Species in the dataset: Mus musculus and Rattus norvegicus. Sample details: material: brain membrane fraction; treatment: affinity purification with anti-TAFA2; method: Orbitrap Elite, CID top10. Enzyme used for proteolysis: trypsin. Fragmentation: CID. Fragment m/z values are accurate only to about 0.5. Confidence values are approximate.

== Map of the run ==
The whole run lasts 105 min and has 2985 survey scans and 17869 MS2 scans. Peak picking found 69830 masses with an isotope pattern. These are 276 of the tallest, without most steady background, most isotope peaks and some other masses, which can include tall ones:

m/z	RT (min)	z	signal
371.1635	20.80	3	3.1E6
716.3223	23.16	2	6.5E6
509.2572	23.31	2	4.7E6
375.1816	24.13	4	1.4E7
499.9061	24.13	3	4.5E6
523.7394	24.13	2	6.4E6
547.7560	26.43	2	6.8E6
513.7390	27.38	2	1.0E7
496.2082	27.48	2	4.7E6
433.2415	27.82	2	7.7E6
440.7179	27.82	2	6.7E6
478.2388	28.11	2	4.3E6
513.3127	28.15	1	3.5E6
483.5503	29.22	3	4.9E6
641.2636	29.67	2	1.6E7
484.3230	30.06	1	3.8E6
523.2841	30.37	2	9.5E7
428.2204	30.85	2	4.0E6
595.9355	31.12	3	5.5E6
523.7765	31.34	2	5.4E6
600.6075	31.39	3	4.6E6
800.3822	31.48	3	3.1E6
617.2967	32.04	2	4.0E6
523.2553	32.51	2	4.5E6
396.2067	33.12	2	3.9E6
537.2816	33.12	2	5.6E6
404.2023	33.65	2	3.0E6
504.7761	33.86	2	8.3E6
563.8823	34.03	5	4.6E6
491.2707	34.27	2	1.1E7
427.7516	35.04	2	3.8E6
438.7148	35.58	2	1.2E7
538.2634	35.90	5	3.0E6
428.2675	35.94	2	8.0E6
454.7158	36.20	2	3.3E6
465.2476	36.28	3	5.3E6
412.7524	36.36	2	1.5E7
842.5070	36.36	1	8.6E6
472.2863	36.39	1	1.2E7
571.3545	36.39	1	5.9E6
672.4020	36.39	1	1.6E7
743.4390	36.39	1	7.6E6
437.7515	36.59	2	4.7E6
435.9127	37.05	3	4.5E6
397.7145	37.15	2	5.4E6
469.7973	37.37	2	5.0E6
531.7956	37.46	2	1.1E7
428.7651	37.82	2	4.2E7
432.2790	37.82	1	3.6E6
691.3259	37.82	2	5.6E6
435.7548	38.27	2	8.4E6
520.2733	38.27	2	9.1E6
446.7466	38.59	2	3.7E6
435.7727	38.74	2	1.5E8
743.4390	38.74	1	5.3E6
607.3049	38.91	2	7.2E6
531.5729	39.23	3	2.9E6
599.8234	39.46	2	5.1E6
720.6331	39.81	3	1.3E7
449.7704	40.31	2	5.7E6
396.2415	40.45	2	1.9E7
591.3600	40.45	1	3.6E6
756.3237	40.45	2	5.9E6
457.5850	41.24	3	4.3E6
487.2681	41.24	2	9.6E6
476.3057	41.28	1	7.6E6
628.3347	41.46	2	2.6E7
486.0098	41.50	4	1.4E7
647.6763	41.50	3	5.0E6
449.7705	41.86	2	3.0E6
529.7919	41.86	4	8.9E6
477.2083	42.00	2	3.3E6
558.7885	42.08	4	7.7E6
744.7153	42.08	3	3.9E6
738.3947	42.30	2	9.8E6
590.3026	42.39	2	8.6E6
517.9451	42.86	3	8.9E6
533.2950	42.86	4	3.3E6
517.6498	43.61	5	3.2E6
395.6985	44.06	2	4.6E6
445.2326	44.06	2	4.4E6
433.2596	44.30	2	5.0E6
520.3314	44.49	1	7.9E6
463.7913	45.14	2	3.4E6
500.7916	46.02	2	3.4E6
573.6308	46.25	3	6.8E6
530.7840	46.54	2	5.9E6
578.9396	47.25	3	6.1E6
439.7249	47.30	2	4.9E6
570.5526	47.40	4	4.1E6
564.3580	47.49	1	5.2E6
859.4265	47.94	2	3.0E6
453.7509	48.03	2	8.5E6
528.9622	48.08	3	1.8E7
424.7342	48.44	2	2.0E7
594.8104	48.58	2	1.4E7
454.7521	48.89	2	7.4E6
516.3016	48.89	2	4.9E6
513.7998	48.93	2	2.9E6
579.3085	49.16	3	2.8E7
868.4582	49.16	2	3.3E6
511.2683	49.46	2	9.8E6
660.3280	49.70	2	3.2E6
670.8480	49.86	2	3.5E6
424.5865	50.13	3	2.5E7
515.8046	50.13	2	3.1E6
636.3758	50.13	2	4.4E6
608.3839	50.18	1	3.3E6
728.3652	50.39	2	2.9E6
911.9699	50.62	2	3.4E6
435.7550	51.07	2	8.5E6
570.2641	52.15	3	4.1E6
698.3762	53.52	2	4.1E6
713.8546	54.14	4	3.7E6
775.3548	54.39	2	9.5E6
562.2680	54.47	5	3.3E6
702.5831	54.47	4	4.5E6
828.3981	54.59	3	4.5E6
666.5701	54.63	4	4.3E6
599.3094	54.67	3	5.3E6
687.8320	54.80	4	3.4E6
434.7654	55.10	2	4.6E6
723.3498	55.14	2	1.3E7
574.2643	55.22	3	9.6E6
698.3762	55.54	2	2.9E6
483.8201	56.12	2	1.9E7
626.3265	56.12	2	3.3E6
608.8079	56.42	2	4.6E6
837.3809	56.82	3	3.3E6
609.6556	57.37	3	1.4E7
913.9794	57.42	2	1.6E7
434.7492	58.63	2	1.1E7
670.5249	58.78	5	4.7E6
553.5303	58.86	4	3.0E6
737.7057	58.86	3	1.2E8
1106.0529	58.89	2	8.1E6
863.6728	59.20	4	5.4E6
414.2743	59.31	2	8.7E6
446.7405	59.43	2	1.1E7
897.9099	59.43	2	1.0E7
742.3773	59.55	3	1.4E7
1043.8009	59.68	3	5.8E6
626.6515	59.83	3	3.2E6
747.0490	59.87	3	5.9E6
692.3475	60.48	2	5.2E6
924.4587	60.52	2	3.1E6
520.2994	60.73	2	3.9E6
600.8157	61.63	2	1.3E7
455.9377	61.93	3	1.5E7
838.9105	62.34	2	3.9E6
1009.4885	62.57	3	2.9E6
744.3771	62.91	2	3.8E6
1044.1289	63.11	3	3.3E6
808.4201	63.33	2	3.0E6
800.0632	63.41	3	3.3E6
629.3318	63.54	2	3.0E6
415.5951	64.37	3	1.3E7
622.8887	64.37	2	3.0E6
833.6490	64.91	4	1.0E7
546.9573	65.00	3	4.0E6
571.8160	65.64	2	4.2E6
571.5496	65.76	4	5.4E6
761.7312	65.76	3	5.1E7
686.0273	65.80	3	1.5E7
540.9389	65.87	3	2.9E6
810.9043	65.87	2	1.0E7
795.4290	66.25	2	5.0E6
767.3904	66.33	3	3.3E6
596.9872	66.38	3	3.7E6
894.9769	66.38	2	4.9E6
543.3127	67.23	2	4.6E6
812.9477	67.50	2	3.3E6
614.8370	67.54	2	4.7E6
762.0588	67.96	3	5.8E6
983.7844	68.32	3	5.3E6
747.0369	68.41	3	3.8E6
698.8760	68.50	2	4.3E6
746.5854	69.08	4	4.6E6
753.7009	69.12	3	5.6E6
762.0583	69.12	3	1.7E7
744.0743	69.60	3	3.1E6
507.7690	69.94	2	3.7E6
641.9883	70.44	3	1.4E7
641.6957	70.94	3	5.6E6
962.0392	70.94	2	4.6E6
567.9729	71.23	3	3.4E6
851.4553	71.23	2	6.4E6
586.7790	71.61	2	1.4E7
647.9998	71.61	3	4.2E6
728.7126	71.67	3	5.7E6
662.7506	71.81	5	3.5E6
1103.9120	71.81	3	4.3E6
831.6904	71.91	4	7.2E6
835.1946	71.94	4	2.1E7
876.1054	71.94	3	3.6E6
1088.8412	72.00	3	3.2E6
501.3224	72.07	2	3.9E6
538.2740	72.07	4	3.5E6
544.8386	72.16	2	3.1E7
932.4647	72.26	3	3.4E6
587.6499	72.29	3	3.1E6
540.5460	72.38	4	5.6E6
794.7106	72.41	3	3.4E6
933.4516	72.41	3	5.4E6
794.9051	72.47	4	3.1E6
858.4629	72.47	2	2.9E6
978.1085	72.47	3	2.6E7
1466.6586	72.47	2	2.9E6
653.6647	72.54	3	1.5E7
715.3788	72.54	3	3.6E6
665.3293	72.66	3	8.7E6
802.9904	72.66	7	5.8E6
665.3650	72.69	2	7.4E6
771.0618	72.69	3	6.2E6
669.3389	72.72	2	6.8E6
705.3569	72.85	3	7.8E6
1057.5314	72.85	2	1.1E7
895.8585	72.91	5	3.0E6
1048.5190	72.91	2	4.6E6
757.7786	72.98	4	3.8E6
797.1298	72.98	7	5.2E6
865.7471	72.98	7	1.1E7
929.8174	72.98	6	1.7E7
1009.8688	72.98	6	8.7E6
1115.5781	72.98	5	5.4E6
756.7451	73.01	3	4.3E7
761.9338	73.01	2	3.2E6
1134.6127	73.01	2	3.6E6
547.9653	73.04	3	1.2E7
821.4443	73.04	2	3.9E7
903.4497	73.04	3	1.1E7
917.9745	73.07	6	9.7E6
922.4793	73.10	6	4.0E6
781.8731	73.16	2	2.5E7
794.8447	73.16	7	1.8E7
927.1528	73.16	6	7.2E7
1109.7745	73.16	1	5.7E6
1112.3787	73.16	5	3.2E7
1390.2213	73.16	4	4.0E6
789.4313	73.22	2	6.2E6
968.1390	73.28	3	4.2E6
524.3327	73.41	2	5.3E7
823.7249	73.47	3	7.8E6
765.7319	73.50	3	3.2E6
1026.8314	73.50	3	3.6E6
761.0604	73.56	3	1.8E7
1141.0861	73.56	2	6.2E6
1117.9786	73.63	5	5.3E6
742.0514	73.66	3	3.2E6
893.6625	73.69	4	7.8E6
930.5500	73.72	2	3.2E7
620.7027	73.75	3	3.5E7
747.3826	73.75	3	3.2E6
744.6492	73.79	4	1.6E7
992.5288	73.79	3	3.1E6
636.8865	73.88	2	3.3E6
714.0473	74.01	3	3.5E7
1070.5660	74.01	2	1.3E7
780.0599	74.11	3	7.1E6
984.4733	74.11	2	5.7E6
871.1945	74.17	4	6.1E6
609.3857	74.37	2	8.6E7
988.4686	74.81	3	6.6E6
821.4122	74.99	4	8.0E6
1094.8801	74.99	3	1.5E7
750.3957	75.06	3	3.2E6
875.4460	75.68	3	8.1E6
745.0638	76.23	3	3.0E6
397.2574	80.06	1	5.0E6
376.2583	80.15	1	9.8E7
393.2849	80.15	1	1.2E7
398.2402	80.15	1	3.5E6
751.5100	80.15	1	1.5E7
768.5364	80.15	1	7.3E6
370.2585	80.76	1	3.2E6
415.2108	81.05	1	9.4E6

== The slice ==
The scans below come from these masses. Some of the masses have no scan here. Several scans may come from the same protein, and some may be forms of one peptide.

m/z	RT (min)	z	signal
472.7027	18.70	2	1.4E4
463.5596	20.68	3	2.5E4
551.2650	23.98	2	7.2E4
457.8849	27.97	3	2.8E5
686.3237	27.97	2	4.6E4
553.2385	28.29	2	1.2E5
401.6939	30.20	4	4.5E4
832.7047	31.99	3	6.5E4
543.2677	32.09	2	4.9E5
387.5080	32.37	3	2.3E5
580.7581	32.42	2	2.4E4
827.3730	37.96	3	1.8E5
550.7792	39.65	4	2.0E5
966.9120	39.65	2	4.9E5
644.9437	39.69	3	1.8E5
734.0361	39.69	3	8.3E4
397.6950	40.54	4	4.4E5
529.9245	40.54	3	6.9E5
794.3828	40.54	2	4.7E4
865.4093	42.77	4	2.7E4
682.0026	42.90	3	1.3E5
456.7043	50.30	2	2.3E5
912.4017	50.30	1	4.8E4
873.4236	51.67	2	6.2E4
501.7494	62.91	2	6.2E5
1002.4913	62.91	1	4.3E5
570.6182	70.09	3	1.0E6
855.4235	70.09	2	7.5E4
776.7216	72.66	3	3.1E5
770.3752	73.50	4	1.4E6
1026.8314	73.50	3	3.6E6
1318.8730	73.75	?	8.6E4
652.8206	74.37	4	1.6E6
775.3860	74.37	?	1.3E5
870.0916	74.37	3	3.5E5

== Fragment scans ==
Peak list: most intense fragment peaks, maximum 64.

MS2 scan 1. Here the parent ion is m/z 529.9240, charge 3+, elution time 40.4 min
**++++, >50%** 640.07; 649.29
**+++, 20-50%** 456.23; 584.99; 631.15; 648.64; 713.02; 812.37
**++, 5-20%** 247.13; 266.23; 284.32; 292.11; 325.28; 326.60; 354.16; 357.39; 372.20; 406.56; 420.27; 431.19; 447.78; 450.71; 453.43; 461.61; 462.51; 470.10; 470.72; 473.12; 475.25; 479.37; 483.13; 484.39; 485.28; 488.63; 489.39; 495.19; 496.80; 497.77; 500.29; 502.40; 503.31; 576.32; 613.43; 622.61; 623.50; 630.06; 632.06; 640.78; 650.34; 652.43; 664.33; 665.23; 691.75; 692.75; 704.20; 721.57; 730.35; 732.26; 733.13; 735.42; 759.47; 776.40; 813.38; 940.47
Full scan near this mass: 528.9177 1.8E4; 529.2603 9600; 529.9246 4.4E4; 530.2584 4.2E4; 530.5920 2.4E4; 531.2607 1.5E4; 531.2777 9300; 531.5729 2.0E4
Peak identities:
y2 +HK 284.32
y3 +F 431.19
y5 +MS 649.29
y6 +Y 812.37
y6++ 406.56
y7 +Q 940.47
y8+++ +E 357.39
y9++ +V 584.99
y10++ +Q 648.64
b2 +YK 292.11
b3 +Q 420.27
b6 +VEQ 776.40
b11++ 721.57
y2-H2O 266.23
y4-H2O 500.29
y10-H2O++ 640.07
y7++ or b7++ 470.72
y5 isotope 650.34
y6 isotope 813.38
Interpretation: YKQVEQYMSFHK 99%
Source protein: Potassium/sodium hyperpolarization-activated cyclic nucleotide-gated channel 1 (Hcn1, O88704) (or a close relative)

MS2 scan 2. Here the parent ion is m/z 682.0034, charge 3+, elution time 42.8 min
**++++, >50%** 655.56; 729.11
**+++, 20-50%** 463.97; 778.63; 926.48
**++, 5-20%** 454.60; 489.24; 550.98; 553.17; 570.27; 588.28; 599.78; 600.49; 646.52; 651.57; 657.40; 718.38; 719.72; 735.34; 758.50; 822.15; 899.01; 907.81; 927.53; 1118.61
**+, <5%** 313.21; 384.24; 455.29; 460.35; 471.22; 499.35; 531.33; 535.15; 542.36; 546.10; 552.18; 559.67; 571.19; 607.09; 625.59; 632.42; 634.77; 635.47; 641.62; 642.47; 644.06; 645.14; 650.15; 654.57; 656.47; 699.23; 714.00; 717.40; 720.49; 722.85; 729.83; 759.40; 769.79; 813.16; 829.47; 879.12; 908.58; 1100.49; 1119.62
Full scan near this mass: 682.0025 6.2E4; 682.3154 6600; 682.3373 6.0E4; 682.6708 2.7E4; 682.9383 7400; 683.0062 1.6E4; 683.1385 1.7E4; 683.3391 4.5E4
Peak identities:
y6 600.49
y7 +G 657.40
y8 +T 758.50
y9 +A 829.47
y10 +P 926.48
y10++ 463.97
y11++ +A 499.35
y14++ +PSK 655.56
y15++ +F 729.11
y16++ +V 778.63
y17++ +S 822.15
y18++ +N 879.12
y19++ +G 907.81
b5 489.24
b6 +V 588.28
b7 +F 735.34
b11 1118.61
b15++ 722.85
y14-H2O++ 646.52
b5-H2O 471.22
b6-H2O 570.27
b11-H2O++ 550.98
y8 isotope 759.40
y10 isotope 927.53
b11 isotope 1119.62
Interpretation: DDGNSVFPSKAPATGPVAADK 99%
Source protein: Potassium/sodium hyperpolarization-activated cyclic nucleotide-gated channel 1 (Hcn1, O88704)

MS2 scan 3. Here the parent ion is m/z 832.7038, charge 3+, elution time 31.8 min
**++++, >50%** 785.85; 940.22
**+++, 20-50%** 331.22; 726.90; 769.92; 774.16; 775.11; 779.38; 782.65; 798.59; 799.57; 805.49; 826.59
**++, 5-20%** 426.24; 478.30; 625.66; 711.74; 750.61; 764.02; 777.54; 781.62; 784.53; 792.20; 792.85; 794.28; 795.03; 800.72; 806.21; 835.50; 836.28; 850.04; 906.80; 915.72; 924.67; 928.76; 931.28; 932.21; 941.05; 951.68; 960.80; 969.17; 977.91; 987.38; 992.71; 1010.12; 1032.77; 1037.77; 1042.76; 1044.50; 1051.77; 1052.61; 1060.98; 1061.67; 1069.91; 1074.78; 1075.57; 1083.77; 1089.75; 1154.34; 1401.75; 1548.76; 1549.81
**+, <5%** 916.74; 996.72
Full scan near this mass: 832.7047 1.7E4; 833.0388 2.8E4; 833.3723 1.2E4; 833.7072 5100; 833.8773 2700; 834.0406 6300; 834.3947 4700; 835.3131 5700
Peak identities:
y3 +PSK 331.22
y4 +F 478.30
y8 835.50
y13++ 711.74
y18++ 940.22
y20++ +GK 1032.77
y21++ +G 1060.98
y22++ +G 1089.75
y22+++ 726.90
y23++ +E 1154.34
y23+++ 769.92
b10 987.38
b15++ 774.16
b20++ 1010.12
b21++ +F 1083.77
b19-H2O++ 951.68
p-H2O+++ 826.59
Interpretation: (ac)-M(ox)EGGGKPNSASNSRDDGNSVFPSK 99%
Source protein: Potassium/sodium hyperpolarization-activated cyclic nucleotide-gated channel 1 (Hcn1, O88704)

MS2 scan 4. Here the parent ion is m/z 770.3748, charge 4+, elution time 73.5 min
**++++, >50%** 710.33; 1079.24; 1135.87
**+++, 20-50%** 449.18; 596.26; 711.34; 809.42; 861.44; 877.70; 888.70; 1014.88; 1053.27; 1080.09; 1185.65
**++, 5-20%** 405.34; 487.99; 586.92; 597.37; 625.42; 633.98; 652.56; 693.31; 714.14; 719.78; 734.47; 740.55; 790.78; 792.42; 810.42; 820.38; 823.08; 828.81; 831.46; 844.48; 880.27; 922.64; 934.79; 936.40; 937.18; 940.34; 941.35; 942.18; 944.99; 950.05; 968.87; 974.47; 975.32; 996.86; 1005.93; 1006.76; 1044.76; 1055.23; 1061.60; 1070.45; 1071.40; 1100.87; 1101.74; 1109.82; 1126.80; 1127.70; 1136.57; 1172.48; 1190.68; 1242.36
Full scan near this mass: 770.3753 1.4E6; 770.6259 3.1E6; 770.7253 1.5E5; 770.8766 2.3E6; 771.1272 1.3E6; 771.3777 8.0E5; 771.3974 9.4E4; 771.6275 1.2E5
Peak identities:
y3 +NC(cam)R 449.18
y4 +F 596.26
y5 +N 710.33
y6 +V 809.42
y6++ 405.34
y13++ 831.46
y14++ +N 888.70
y15++ +L 944.99
y17++ +SE 1053.27
y18++ +L 1109.82
y23+++ 940.34
b7 861.44
b8 +L 974.47
b9 +S 1061.60
b10 +E 1190.68
b16++ 950.05
b17++ +E 1014.88
b18++ +E 1079.24
b19++ +I 1135.87
b21++ +VN 1242.36
y5-NH3 693.31
y6-NH3 792.42
b7-NH3 844.48
b10-H2O 1172.48
b19-H2O++ 1126.80
y4 isotope 597.37
y5 isotope 711.34
y6 isotope 810.42
b8 isotope 975.32
Interpretation: IFDEENILSELNDPLREEIVNFNC(cam)R 99%
Source protein: Potassium/sodium hyperpolarization-activated cyclic nucleotide-gated channel 1 (Hcn1, O88704)

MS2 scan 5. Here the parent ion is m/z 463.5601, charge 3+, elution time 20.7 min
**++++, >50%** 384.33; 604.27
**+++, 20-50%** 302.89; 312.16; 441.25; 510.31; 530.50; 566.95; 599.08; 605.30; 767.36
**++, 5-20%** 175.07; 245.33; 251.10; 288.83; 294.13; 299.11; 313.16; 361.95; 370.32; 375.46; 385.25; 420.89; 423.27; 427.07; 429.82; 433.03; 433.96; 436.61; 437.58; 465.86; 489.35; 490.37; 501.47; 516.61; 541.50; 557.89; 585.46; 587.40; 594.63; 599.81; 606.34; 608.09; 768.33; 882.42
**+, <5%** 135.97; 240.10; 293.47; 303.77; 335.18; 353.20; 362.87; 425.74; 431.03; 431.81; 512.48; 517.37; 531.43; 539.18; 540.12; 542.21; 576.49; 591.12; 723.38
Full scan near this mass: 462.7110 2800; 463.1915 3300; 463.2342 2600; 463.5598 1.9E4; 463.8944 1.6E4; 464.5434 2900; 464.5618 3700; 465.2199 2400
Peak identities:
y1 +R 175.07
y2 +H 312.16
y3 +E 441.25
y4 +Y 604.27
y5 +Y 767.36
y5++ 384.33
y6 +D 882.42
y7++ +H 510.31
y8++ +I 566.95
b3 +QKI 370.32
b9++ 608.09
y3-H2O 423.27
b2-NH3 240.10
b3-NH3 353.20
b4-H2O 489.35
b4-NH3 490.37
b4-H2O++ 245.33
b7-H2O++ 465.86
b8-H2O++ 530.50
b9-H2O++ 599.08
y4++ or b5-H2O++ 302.89
y5 isotope 768.33
Interpretation: QKIHDYYEHR 99%
Source protein: Potassium/sodium hyperpolarization-activated cyclic nucleotide-gated channel 1 (Hcn1, O88704) (or a close relative)

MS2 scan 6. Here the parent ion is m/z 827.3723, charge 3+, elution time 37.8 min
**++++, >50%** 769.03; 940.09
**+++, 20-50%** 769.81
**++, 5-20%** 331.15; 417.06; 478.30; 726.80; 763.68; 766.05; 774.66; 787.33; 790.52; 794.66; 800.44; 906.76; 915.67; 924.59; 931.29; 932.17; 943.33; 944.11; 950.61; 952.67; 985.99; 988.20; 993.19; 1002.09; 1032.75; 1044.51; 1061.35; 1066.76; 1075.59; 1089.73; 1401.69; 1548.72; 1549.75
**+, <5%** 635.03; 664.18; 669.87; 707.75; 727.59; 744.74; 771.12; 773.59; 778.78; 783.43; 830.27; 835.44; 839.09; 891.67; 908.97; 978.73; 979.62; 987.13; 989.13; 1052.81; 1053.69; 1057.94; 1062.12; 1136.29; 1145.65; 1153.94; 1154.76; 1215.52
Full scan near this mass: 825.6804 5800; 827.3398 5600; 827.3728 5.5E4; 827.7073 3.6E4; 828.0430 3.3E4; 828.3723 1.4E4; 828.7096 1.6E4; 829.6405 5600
Relative to scan 3, this peptide measures about 15.99 Da lighter. Shared peaks include that scan's y3, y4, y8, y18++, y20++, y22++, y22+++ and y23++. Moved by the same mass, divided by the ion's charge: that scan's b15++ to 766.05, b20++ to 1002.09, b21++ to 1075.59.
Peak identities:
y3 +PSK 331.15
y4 +F 478.30
y8 835.44
y9 +D 950.61
y15++ 790.52
y17++ +NS 891.67
y18++ +P 940.09
y20++ +GK 1032.75
y22++ +GG 1089.73
y22+++ 726.80
y23++ +E 1153.94
b4 417.06
b15++ 766.05
b18++ +DGN 908.97
b19++ +S 952.67
b20++ +V 1002.09
b21++ +F 1075.59
y18-H2O++ or y18-NH3++ 931.29
Interpretation: (ac)-MEGGGKPNSASNSRDDGNSVFPSK 99%
Source protein: Potassium/sodium hyperpolarization-activated cyclic nucleotide-gated channel 1 (Hcn1, O88704)

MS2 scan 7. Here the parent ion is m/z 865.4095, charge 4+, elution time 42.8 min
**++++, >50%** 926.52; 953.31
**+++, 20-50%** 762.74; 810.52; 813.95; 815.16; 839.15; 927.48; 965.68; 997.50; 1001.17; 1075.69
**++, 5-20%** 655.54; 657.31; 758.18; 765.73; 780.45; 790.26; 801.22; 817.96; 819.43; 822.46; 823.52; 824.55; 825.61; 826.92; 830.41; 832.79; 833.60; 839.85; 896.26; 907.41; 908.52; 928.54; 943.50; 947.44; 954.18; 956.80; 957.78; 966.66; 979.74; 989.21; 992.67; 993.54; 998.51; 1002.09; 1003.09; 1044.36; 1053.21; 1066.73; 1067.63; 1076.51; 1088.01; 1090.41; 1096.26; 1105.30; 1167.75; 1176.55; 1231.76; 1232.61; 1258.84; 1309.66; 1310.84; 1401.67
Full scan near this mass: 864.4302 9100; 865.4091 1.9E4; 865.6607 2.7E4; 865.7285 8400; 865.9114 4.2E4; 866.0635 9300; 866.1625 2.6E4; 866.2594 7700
Compared with scan 6, the neutral mass is about 978.51 Da heavier. Recurring here: that scan's b15++ and b21++. Moved by the same mass: that scan's y3 to 1309.66 (y14 here).
Peak identities:
y7 657.31
y10 +PAT 926.52
y11 +A 997.50
y14 +PSK 1309.66
y14++ 655.54
y19++ 907.41
y24+++ 801.22
b15++ 765.73
b16++ +D 823.52
b21++ 1075.69
b23++ +PS 1167.75
b24++ +K 1231.76
b28++ 1401.67
b19-H2O++ or a10 943.50
y29+++ or b10-H2O 953.31
b33+++ or b21-H2O++ 1066.73
y10 isotope 927.48
y11 isotope 998.51
y14 isotope 1310.84
Interpretation: (ac)-MEGGGKPNSASNSRDDGNSVFPSKAPATGPVAADK 95%
Source protein: Potassium/sodium hyperpolarization-activated cyclic nucleotide-gated channel 1 (Hcn1, O88704)

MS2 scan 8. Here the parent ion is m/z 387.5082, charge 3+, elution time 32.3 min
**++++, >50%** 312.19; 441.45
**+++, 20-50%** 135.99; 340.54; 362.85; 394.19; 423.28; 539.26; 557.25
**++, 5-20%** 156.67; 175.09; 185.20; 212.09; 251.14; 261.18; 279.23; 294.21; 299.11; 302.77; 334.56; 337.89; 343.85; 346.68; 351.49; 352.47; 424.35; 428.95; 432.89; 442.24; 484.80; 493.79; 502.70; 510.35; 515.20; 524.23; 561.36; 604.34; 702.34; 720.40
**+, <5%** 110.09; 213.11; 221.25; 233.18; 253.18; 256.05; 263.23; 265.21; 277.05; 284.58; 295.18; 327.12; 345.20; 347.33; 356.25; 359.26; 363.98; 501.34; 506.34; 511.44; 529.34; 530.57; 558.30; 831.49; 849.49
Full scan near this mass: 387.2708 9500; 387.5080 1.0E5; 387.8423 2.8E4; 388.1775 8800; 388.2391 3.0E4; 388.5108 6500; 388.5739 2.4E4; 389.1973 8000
Against scan 5, the neutral mass is about 228.16 Da lighter. Recurring here: scan 5's y1, y2, y4 and y7++. Moved by the same mass, divided by the ion's charge: scan 5's b9++ to 493.79 (b7++ here).
Peak identities:
y1 +R 175.09
y2 +H 312.19
y2++ 156.67
y4 +YE 604.34
y4++ 302.77
y7++ +HDY 510.35
y7+++ 340.54
b3 +(fo)-IHD 394.19
b4 +Y 557.25
b5 +Y 720.40
b6 +E 849.49
b7++ +H 493.79
y3-H2O 423.28
b2-H2O 261.18
b4-H2O 539.26
b5-H2O 702.34
a2 251.14
b2 or b4++ 279.23
y3 or y6++ 441.45
H immonium 110.09
Y immonium 135.99
y3-H2O isotope 424.35
b4 isotope 558.30
Interpretation: (fo)-IHDYYEHR 90%
Source protein: Potassium/sodium hyperpolarization-activated cyclic nucleotide-gated channel 1 (Hcn1, O88704) (or a close relative)

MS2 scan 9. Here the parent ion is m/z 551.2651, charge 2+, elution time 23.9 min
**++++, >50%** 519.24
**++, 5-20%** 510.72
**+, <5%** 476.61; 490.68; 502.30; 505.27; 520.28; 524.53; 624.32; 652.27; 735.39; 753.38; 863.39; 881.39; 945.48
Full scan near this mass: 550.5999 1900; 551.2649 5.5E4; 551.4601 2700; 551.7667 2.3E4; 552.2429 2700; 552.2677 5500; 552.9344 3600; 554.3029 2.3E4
Peak identities:
b4 505.27
b5 +F 652.27
a5 624.32
Interpretation: RQYGFM(ox)QR 90%
Source protein: Potassium/sodium hyperpolarization-activated cyclic nucleotide-gated channel 1 (Hcn1, O88704)

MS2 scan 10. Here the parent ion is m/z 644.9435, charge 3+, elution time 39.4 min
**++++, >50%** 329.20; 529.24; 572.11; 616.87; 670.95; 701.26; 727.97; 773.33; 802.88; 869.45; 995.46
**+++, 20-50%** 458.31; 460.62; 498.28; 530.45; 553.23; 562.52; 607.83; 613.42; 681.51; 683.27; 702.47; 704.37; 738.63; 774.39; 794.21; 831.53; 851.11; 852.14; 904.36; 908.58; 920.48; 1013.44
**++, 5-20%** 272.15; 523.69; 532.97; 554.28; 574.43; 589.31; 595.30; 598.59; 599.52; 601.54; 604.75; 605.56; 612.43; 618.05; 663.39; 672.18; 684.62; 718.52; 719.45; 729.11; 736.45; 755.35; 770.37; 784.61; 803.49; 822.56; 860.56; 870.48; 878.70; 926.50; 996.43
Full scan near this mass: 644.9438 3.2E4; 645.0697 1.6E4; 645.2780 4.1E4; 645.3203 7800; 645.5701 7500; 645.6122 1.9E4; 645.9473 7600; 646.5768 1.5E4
Peak identities:
y4 458.31
y5 +A 529.24
y7 +ED 773.33
y8 +F 920.48
y10++ +GS 532.97
y12++ +PA 616.87
y13++ +E 681.51
b8 701.26
b10 +PA 869.45
b11 +G 926.50
b12 +S 1013.44
b16++ 738.63
y7-H2O 755.35
b8-H2O 683.27
b12-H2O++ 498.28
a9 770.37
y2 or b3 272.15
y3 or b4 329.20
b7 or b13-H2O++ 572.11
y16++ or b17++ 802.88
b18-H2O++ or y17-H2O++ 822.56
y17++ or b18++ 831.53
b10 isotope 870.48
Interpretation: VDGGGGEEPAGSFEDAEGPR 99%
Source protein: Potassium/sodium hyperpolarization-activated cyclic nucleotide-gated channel 1 (Hcn1, O88704)

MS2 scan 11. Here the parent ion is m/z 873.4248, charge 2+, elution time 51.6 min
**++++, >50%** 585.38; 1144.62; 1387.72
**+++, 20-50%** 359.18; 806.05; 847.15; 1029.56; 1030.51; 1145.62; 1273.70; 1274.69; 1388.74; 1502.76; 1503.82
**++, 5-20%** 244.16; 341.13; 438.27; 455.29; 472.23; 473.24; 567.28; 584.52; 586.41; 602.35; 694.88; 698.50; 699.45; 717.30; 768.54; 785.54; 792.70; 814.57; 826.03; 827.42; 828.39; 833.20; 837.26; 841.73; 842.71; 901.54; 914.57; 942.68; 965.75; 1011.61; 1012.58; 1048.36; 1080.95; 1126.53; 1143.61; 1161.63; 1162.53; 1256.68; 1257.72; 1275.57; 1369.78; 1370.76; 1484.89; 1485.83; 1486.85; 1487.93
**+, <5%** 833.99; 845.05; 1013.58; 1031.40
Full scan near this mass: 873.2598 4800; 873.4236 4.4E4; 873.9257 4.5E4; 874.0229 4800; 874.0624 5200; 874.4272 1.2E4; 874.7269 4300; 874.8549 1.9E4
Peak identities:
y2 +PK 244.16
y4 +LD 472.23
y5 +I 585.38
y6 +I 698.50
y7 +E 827.42
y8 +S 914.57
y9 +S(fo) 1029.56
y10 +D 1144.62
y11 +E 1273.70
y12 +N 1387.72
y13 +V 1486.85
b5 473.24
b6 +E 602.35
b7 +D 717.30
b10 +S(fo)SE 1048.36
b11 +I 1161.63
b14 +ILD 1502.76
y9-H2O 1011.61
y9-NH3 1012.58
y10-H2O 1126.53
y14-H2O++ 785.54
b9-H2O 901.54
b11-H2O 1143.61
b4-H2O or y3-H2O 341.13
y3 or b4 359.18
y11-NH3 or b12-H2O 1256.68
b13-H2O or y12-H2O 1369.78
b13-NH3 or y12-NH3 1370.76
y5 isotope 586.41
y6 isotope 699.45
y7 isotope 828.39
y9-NH3 isotope 1013.58
y9 isotope 1030.51
y10 isotope 1145.62
b11 isotope 1162.53
y12 isotope 1388.74
y13 isotope 1487.93
b14 isotope 1503.82
Interpretation: TGTVNEDS(fo)SEIILDPK 70%; TGTVNEDSS(fo)EIILDPK 20%
These differ only in where the modification sits.
Source protein: Potassium/sodium hyperpolarization-activated cyclic nucleotide-gated channel 1 (Hcn1, O88704)

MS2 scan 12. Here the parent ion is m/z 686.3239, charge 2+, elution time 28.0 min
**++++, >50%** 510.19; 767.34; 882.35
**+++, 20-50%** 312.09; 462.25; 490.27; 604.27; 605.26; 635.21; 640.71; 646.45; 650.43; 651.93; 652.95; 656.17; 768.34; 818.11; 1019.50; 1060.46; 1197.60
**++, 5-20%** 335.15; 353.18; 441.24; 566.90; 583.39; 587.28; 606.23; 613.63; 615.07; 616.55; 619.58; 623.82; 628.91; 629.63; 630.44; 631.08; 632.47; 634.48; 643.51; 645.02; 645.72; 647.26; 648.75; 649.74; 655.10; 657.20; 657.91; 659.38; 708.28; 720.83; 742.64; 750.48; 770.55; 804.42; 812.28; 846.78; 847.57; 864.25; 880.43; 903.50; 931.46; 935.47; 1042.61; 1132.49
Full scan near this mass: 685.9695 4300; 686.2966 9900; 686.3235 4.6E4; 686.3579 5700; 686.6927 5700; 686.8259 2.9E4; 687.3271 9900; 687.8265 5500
Relative to scan 5, this peptide measures about 17.03 Da lighter. Recurring here: that scan's y2, y3, y4, y5, y6, y7++ and y8++. Moved by the same mass: that scan's b3 to 353.18.
Peak identities:
y2 +HR 312.09
y3 +E 441.24
y4 +Y 604.27
y5 +Y 767.34
y6 +D 882.35
y7 +H 1019.50
y7++ 510.19
y8 +I 1132.49
y8++ 566.90
y9++ +K 631.08
b3 +(pyro)-QKI 353.18
b4 +H 490.27
b5 +D 605.26
b7 +YY 931.46
b8 +E 1060.46
b9 +H 1197.60
y6-H2O 864.25
b3-H2O 335.15
a4 462.25
a7 903.50
b5 isotope 606.23
Interpretation: (pyro)-QKIHDYYEHR 99%
Source protein: Potassium/sodium hyperpolarization-activated cyclic nucleotide-gated channel 1 (Hcn1, O88704) (or a close relative)

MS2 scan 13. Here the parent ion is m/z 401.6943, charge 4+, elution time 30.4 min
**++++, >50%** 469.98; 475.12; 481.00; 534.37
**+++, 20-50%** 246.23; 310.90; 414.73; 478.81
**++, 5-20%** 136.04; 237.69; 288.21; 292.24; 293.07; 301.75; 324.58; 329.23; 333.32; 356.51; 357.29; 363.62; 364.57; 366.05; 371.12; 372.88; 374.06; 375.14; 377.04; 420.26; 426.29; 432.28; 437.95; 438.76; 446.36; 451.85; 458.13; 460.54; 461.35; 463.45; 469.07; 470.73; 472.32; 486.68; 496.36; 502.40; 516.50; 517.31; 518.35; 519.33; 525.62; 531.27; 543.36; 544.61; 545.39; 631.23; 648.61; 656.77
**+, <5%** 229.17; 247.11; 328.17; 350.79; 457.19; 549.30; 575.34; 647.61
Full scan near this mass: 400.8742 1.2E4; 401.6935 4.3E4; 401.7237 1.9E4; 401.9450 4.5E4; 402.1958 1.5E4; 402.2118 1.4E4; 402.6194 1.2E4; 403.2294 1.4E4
Relative to scan 1, the neutral mass is about 16.00 Da heavier. Shared peaks include scan 1's b2 and b3. Shifted by that mass, divided by the ion's charge: that scan's y6++ to 414.73, y10++ to 656.77.
Peak identities:
y4 518.35
y6++ +YM(ox) 414.73
y7++ +Q 478.81
y8++ +E 543.36
y10++ +QV 656.77
y11+++ +K 481.00
b2 +YK 292.24
b3 +Q 420.26
b7-H2O++ 461.35
b7++ or y7-H2O++ 469.98
Y immonium 136.04
Interpretation: YKQVEQYM(ox)SFHK 98%
Source protein: Potassium/sodium hyperpolarization-activated cyclic nucleotide-gated channel 1 (Hcn1, O88704) (or a close relative)

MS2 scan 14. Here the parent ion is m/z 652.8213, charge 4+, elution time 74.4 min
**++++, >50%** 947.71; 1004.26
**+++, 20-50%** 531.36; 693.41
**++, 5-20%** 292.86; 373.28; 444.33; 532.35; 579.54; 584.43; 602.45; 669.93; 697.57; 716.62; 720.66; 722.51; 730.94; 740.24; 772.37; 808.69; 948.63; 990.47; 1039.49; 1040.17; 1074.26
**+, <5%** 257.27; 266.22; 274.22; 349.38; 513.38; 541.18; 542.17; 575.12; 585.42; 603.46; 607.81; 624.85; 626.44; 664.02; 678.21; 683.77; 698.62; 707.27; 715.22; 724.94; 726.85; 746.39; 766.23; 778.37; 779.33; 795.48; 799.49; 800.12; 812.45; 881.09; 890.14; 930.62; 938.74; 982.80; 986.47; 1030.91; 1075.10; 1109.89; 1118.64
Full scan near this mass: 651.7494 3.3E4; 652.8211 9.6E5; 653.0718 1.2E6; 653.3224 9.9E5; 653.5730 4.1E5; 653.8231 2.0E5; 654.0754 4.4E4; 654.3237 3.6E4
Peak identities:
y2 +VR 274.22
y3 +V 373.28
y4 +A 444.33
y5 +S 531.36
y6 +A 602.45
b7 986.47
b12++ 808.69
b13++ +Y 890.14
b14++ +D 947.71
b15++ +L 1004.26
b15+++ 669.93
b16++ +A 1039.49
b16+++ 693.41
b17+++ +S 722.51
b18++ +A 1118.64
y6-H2O 584.43
b17-H2O++ 1074.26
y5 isotope 532.35
y6 isotope 603.46
Interpretation: YIHQWEEIFHMTYDLASAVVR 99%
Source protein: Potassium/sodium hyperpolarization-activated cyclic nucleotide-gated channel 1 (Hcn1, O88704) (or a close relative)

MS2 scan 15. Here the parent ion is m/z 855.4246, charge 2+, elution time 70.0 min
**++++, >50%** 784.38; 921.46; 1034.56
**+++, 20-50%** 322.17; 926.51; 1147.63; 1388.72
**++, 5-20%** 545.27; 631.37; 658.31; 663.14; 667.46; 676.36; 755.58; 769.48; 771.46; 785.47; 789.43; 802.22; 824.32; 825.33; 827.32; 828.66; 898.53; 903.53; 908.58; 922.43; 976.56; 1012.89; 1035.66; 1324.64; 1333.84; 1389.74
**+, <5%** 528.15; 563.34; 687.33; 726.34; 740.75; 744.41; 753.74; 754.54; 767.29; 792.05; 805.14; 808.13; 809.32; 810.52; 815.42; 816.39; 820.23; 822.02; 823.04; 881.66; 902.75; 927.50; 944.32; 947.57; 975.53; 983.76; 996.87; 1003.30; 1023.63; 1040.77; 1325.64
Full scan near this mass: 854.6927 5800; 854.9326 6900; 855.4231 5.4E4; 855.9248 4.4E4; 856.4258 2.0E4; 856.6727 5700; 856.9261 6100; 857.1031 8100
Peak identities:
y2 +FR 322.17
y5 +YSD 687.33
y6 +P 784.38
y7 +H 921.46
y8 +I 1034.56
y9 +I 1147.63
y10 +W 1333.84
y10++ 667.46
y12++ +GF 769.48
b5 563.34
b6 +I 676.36
b7 +I 789.43
b8 +H 926.51
b9 +P 1023.63
b12 +YSD 1388.72
y6-NH3 767.29
y7-H2O 903.53
b5-H2O 545.27
b6-H2O 658.31
b7-H2O 771.46
b8-H2O 908.58
a8 898.53
y6 isotope 785.47
y7 isotope 922.43
b8 isotope 927.50
y8 isotope 1035.66
b12 isotope 1389.74
Interpretation: TAGFWIIHPYSDFR 99%
Source protein: Potassium/sodium hyperpolarization-activated cyclic nucleotide-gated channel 1 (Hcn1, O88704)

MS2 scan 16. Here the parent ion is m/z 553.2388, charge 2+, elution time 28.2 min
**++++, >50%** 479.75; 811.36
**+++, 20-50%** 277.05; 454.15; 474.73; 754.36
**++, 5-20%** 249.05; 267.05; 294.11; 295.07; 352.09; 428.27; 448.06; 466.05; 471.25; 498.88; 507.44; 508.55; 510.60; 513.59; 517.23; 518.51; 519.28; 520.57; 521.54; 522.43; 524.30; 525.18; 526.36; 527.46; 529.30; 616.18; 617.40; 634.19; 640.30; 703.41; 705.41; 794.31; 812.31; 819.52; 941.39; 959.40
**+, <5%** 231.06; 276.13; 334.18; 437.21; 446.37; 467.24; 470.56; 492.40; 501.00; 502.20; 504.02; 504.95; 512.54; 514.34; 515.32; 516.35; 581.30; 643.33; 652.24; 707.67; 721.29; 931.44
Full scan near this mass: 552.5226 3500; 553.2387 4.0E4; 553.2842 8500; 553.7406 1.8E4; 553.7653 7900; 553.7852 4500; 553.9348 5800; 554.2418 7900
Peak identities:
y2 +FK 294.11
y3 +C(cam) 454.15
y5 +SV 640.30
y6 +N 754.36
y7 +G 811.36
y8++ +H 474.73
b2 +(fo)-EH 295.07
b3 +G 352.09
b4 +N 466.05
b6 +SV 652.24
b7 +C(cam) 812.31
b8 +F 959.40
y2-H2O 276.13
y3-NH3 437.21
b3-H2O 334.18
b4-H2O 448.06
b6-H2O 634.19
b8-H2O 941.39
a2 267.05
b7-H2O or y7-NH3 794.31
b4 isotope 467.24
Interpretation: (fo)-EHGNSVC(cam)FK 90%
Source protein: Potassium/sodium hyperpolarization-activated cyclic nucleotide-gated channel 1 (Hcn1, O88704)

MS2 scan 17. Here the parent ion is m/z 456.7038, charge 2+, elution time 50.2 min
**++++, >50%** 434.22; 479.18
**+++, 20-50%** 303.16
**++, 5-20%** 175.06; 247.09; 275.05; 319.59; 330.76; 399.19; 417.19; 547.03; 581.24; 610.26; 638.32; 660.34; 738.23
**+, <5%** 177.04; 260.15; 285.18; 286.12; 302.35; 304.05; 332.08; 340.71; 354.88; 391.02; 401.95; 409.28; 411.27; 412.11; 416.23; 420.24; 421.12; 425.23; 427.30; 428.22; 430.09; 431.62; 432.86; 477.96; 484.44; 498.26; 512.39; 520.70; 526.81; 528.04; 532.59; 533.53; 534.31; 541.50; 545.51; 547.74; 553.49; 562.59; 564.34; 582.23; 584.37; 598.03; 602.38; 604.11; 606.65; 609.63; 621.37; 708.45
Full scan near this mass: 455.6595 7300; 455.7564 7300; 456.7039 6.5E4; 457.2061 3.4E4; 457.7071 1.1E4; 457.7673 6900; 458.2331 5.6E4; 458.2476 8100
Peak identities:
y1 +R 175.06
y2 +Q 303.16
y3 +M 434.22
y4 +F 581.24
y5 +G 638.32
y5++ 319.59
b2 +(pyro)-QY 275.05
b3 +G 332.08
b4 +F 479.18
b5 +M 610.26
b6 +Q 738.23
y2-NH3 286.12
y3-H2O 416.23
y3-NH3 417.19
a2 247.09
Interpretation: (pyro)-QYGFMQR 99%
Source protein: Potassium/sodium hyperpolarization-activated cyclic nucleotide-gated channel 1 (Hcn1, O88704)

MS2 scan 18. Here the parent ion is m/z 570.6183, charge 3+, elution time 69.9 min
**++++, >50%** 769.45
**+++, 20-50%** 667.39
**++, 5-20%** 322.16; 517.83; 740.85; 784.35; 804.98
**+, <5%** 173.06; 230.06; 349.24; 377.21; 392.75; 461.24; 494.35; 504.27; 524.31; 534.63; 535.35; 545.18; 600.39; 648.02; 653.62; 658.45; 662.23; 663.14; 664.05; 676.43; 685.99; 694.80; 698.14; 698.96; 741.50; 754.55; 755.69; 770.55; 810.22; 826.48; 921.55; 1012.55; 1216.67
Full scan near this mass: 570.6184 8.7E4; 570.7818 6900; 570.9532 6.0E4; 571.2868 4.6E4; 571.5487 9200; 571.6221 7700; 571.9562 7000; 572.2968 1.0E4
Same neutral mass as scan 15, in a different charge state and at about the same time. The peaks in common include that scan's y2, y6, y7, y10++ and y12++.
Peak identities:
y2 +FR 322.16
y6 784.35
y7 +H 921.55
y7++ 461.24
y8++ +I 517.83
y10++ +WI 667.39
y11++ +F 740.85
y12++ +G 769.45
y13++ +A 804.98
b2 +TA 173.06
b3 +G 230.06
b4 +F 377.21
b12++ 694.80
a4 349.24
a5 535.35
Interpretation: TAGFWIIHPYSDFR 99%
Source protein: Potassium/sodium hyperpolarization-activated cyclic nucleotide-gated channel 1 (Hcn1, O88704)

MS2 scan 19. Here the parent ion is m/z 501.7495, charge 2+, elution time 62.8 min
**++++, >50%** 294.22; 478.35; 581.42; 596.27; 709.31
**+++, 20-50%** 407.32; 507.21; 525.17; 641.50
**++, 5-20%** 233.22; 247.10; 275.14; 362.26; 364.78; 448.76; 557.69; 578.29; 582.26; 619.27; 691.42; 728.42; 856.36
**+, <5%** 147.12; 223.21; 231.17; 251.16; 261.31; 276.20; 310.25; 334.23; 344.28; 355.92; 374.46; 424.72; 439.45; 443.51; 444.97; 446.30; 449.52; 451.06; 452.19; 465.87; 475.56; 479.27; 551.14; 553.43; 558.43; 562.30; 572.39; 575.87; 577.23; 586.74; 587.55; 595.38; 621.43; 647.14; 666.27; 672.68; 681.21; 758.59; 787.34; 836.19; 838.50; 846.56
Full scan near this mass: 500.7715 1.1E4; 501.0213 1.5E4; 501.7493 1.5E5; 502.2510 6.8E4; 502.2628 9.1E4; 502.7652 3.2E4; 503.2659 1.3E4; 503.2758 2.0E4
Peak identities:
y1 +K 147.12
y2 +F 294.22
y3 +L 407.32
y4 +A 478.35
y5 +Y 641.50
y6 +S 728.42
y6++ 364.78
y7++ +Y 446.30
b2 +(pyro)-QY 275.14
b3 +S 362.26
b4 +Y 525.17
b5 +A 596.27
b6 +L 709.31
b7 +F 856.36
b3-H2O 344.28
b4-H2O 507.21
b5-H2O 578.29
b6-H2O 691.42
b7-H2O 838.50
a2 247.10
a3 334.23
y4 isotope 479.27
Interpretation: (pyro)-QYSYALFK 99%
Source protein: Potassium/sodium hyperpolarization-activated cyclic nucleotide-gated channel 1 (Hcn1, O88704) (or a close relative)

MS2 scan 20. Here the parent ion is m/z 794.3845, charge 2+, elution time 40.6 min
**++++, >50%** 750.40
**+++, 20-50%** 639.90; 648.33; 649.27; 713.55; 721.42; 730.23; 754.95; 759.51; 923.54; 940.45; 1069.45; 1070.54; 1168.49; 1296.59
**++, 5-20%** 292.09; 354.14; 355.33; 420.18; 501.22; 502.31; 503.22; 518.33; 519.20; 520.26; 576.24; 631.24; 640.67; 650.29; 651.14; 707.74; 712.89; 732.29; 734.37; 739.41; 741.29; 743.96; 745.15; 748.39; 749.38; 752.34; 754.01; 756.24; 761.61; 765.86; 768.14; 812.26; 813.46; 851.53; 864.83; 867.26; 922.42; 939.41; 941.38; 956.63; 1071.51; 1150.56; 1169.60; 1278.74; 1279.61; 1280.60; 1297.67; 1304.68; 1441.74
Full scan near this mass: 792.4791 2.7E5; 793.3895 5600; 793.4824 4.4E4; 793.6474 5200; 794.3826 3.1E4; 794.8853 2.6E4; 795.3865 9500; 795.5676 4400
The same neutral mass as scan 1, in a different charge state and at about the same time. Shared peaks include that scan's b2, b3, b11++, y5, y6 and y7.
Peak identities:
y4 518.33
y5 +M 649.27
y6 +Y 812.26
y7 +Q 940.45
y8 +E 1069.45
y9 +V 1168.49
y10 +Q 1296.59
b2 +YK 292.09
b3 +Q 420.18
b5 +VE 648.33
b7 +QY 939.41
b10 +MSF 1304.68
b11 +H 1441.74
b11++ 721.42
y9-H2O 1150.56
y10-H2O++ 639.90
b4-NH3 502.31
a6 748.39
b4-H2O or y4-NH3 501.22
b5-NH3 or y5-H2O 631.24
b7-NH3 or y7-H2O 922.42
y5 isotope 650.29
y6 isotope 813.46
y7 isotope 941.38
y9 isotope 1169.60
y10 isotope 1297.67
Interpretation: YKQVEQYMSFHK 99%
Source protein: Potassium/sodium hyperpolarization-activated cyclic nucleotide-gated channel 1 (Hcn1, O88704) (or a close relative)

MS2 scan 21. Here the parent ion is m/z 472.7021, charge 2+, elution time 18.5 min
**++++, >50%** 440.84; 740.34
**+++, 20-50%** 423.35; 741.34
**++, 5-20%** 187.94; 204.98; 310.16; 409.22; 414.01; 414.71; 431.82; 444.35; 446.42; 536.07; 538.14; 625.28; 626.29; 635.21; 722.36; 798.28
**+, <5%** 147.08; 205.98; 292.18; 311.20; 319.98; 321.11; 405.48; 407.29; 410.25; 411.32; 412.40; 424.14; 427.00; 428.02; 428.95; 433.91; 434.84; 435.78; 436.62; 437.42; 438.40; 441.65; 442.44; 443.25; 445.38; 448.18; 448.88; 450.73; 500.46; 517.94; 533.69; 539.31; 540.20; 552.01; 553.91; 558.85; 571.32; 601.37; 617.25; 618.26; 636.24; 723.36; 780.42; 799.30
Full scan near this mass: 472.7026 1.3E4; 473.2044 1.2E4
Peak identities:
y1 +K 147.08
y2 +Y 310.16
y3 +V 409.22
y5 +SE 625.28
y6 +D 740.34
y7++ +M(ox) 444.35
b2 +GM(ox) 204.98
b3 +D 319.98
b5 +SE 536.07
b6 +V 635.21
b7 +Y 798.28
y6-H2O 722.36
b6-H2O 617.25
b6-H2O isotope 618.26
y5 isotope 626.29
b6 isotope 636.24
y6 isotope 741.34
b7 isotope 799.30
Interpretation: GM(ox)DSEVYK 99%
Source protein: Potassium/sodium hyperpolarization-activated cyclic nucleotide-gated channel 1 (Hcn1, O88704)

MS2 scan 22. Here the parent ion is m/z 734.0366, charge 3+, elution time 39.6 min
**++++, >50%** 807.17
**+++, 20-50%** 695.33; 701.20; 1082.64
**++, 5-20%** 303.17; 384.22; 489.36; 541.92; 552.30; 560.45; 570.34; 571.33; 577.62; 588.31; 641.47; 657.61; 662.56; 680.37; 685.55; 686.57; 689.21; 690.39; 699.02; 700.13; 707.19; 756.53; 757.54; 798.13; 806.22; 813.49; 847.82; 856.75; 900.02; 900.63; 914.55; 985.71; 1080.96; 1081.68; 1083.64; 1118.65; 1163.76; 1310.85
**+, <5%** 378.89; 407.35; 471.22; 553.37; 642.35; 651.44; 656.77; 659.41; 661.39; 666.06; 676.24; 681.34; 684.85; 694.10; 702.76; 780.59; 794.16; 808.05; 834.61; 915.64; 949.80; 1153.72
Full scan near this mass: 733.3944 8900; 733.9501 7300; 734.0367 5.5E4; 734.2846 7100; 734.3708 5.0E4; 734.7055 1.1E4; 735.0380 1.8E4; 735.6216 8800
Compared with scan 2, the neutral mass is about 156.10 Da heavier. Recurring here: scan 2's b6 and b11. Moved by the same mass, divided by the ion's charge: that scan's y6 to 756.53 (y7 here), y7 to 813.49 (y8 here), y8 to 914.55 (y9 here), y10 to 1082.64 (y11 here), y10++ to 541.92 (y11++ here).
Peak identities:
y2 +KR 303.17
y4 +AD 489.36
y5 +A 560.45
y6 +V 659.41
y7 +P 756.53
y8 +G 813.49
y8++ 407.35
y9 +T 914.55
y11 +PA 1082.64
y11++ 541.92
y12 +A 1153.72
y16++ 807.17
y18++ +SV 900.02
y20+++ +GN 657.61
b6 588.31
b11 1118.65
y16-H2O++ 798.13
b4-H2O 384.22
b6-H2O 570.34
y17++ or b18++ 856.75
y7 isotope 757.54
y9 isotope 915.64
y11 isotope 1083.64
Interpretation: DDGNSVFPSKAPATGPVAADKR 99%
Source protein: Potassium/sodium hyperpolarization-activated cyclic nucleotide-gated channel 1 (Hcn1, O88704)

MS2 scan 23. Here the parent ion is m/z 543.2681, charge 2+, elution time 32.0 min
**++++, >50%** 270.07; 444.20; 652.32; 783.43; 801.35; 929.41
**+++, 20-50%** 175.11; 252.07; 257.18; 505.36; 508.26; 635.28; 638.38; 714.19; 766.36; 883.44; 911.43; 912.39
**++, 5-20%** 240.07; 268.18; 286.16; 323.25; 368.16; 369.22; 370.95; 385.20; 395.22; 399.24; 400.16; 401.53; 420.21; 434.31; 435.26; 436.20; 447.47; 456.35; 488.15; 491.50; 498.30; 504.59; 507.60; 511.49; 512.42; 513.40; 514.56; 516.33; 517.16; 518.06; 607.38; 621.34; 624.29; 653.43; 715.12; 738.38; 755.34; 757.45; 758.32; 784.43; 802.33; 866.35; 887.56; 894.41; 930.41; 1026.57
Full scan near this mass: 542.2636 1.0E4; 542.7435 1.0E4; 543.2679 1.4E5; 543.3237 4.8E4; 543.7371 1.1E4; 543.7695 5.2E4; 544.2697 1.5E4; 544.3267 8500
Compared with scan 17, this peptide measures about 173.13 Da heavier. Recurring here: scan 17's y1, y3 and y5. Moved by the same mass: that scan's b3 to 505.36 (b4 here), b4 to 652.32 (b5 here), b5 to 783.43 (b6 here), b6 to 911.43 (b7 here).
Peak identities:
y1 +R 175.11
y3 +MQ 434.31
y5 +GF 638.38
y6 +Y 801.35
y7 +Q 929.41
b4 505.36
b5 +F 652.32
b6 +M 783.43
b7 +Q 911.43
y2-NH3 286.16
y5-NH3 621.34
b2-NH3 268.18
b4-NH3 488.15
b5-NH3 635.28
b6-NH3 766.36
b7-NH3 894.41
a2 257.18
a3 420.21
a5 624.29
a6 755.34
a7 883.44
b5 isotope 653.43
b6 isotope 784.43
y6 isotope 802.33
b7 isotope 912.39
y7 isotope 930.41
Interpretation: RQYGFMQR 99%
Source protein: Potassium/sodium hyperpolarization-activated cyclic nucleotide-gated channel 1 (Hcn1, O88704)

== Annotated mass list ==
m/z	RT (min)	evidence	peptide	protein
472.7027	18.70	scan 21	GM(ox)DSEVYK	Hcn1
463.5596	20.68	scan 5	QKIHDYYEHR	Hcn1 (or a close relative)
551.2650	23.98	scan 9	RQYGFM(ox)QR	Hcn1
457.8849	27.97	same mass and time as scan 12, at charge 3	(pyro)-QKIHDYYEHR	Hcn1 (or a close relative)
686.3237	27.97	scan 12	(pyro)-QKIHDYYEHR	Hcn1 (or a close relative)
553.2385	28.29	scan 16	(fo)-EHGNSVC(cam)FK	Hcn1
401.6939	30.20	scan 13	YKQVEQYM(ox)SFHK	Hcn1 (or a close relative)
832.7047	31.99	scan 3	(ac)-M(ox)EGGGKPNSASNSRDDGNSVFPSK	Hcn1
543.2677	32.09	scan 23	RQYGFMQR	Hcn1
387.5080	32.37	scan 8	(fo)-IHDYYEHR	Hcn1 (or a close relative)
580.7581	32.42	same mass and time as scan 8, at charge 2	(fo)-IHDYYEHR	Hcn1 (or a close relative)
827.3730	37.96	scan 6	(ac)-MEGGGKPNSASNSRDDGNSVFPSK	Hcn1
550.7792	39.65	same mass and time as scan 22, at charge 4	DDGNSVFPSKAPATGPVAADKR	Hcn1
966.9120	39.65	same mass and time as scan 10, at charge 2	VDGGGGEEPAGSFEDAEGPR	Hcn1
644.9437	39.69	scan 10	VDGGGGEEPAGSFEDAEGPR	Hcn1
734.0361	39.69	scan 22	DDGNSVFPSKAPATGPVAADKR	Hcn1
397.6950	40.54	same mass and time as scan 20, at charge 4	YKQVEQYMSFHK	Hcn1 (or a close relative)
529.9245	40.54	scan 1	YKQVEQYMSFHK	Hcn1 (or a close relative)
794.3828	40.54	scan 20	YKQVEQYMSFHK	Hcn1 (or a close relative)
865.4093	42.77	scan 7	(ac)-MEGGGKPNSASNSRDDGNSVFPSKAPATGPVAADK	Hcn1
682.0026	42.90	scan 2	DDGNSVFPSKAPATGPVAADK	Hcn1
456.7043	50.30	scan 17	(pyro)-QYGFMQR	Hcn1
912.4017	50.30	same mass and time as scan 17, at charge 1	(pyro)-QYGFMQR	Hcn1
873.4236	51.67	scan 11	TGTVNEDS(fo)SEIILDPK (site uncertain)	Hcn1
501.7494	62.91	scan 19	(pyro)-QYSYALFK	Hcn1 (or a close relative)
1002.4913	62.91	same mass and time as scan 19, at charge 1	(pyro)-QYSYALFK	Hcn1 (or a close relative)
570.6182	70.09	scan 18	TAGFWIIHPYSDFR	Hcn1
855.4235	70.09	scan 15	TAGFWIIHPYSDFR	Hcn1
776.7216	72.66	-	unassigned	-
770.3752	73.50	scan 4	IFDEENILSELNDPLREEIVNFNC(cam)R	Hcn1
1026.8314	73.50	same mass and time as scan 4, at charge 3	IFDEENILSELNDPLREEIVNFNC(cam)R	Hcn1
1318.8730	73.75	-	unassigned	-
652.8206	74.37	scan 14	YIHQWEEIFHMTYDLASAVVR	Hcn1 (or a close relative)
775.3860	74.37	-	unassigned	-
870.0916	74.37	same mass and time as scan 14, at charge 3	YIHQWEEIFHMTYDLASAVVR	Hcn1 (or a close relative)

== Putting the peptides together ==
- Scans 1, 2, 3, 4, 5, 6, 7, 8, 9, 10, 11, 12, 13, 14, 15, 16, 17, 18, 19, 20, 21, 22 and 23: 17 peptides of Potassium/sodium hyperpolarization-activated cyclic nucleotide-gated channel 1 (Hcn1, O88704). These scans cover residues 1-36, 49-85, 118-131, 185-200, 231-238, 266-286, 333-340, 400-411, 418-427 and 432-456 of its 910 residues. 5 of the peptides could also come from a close relative.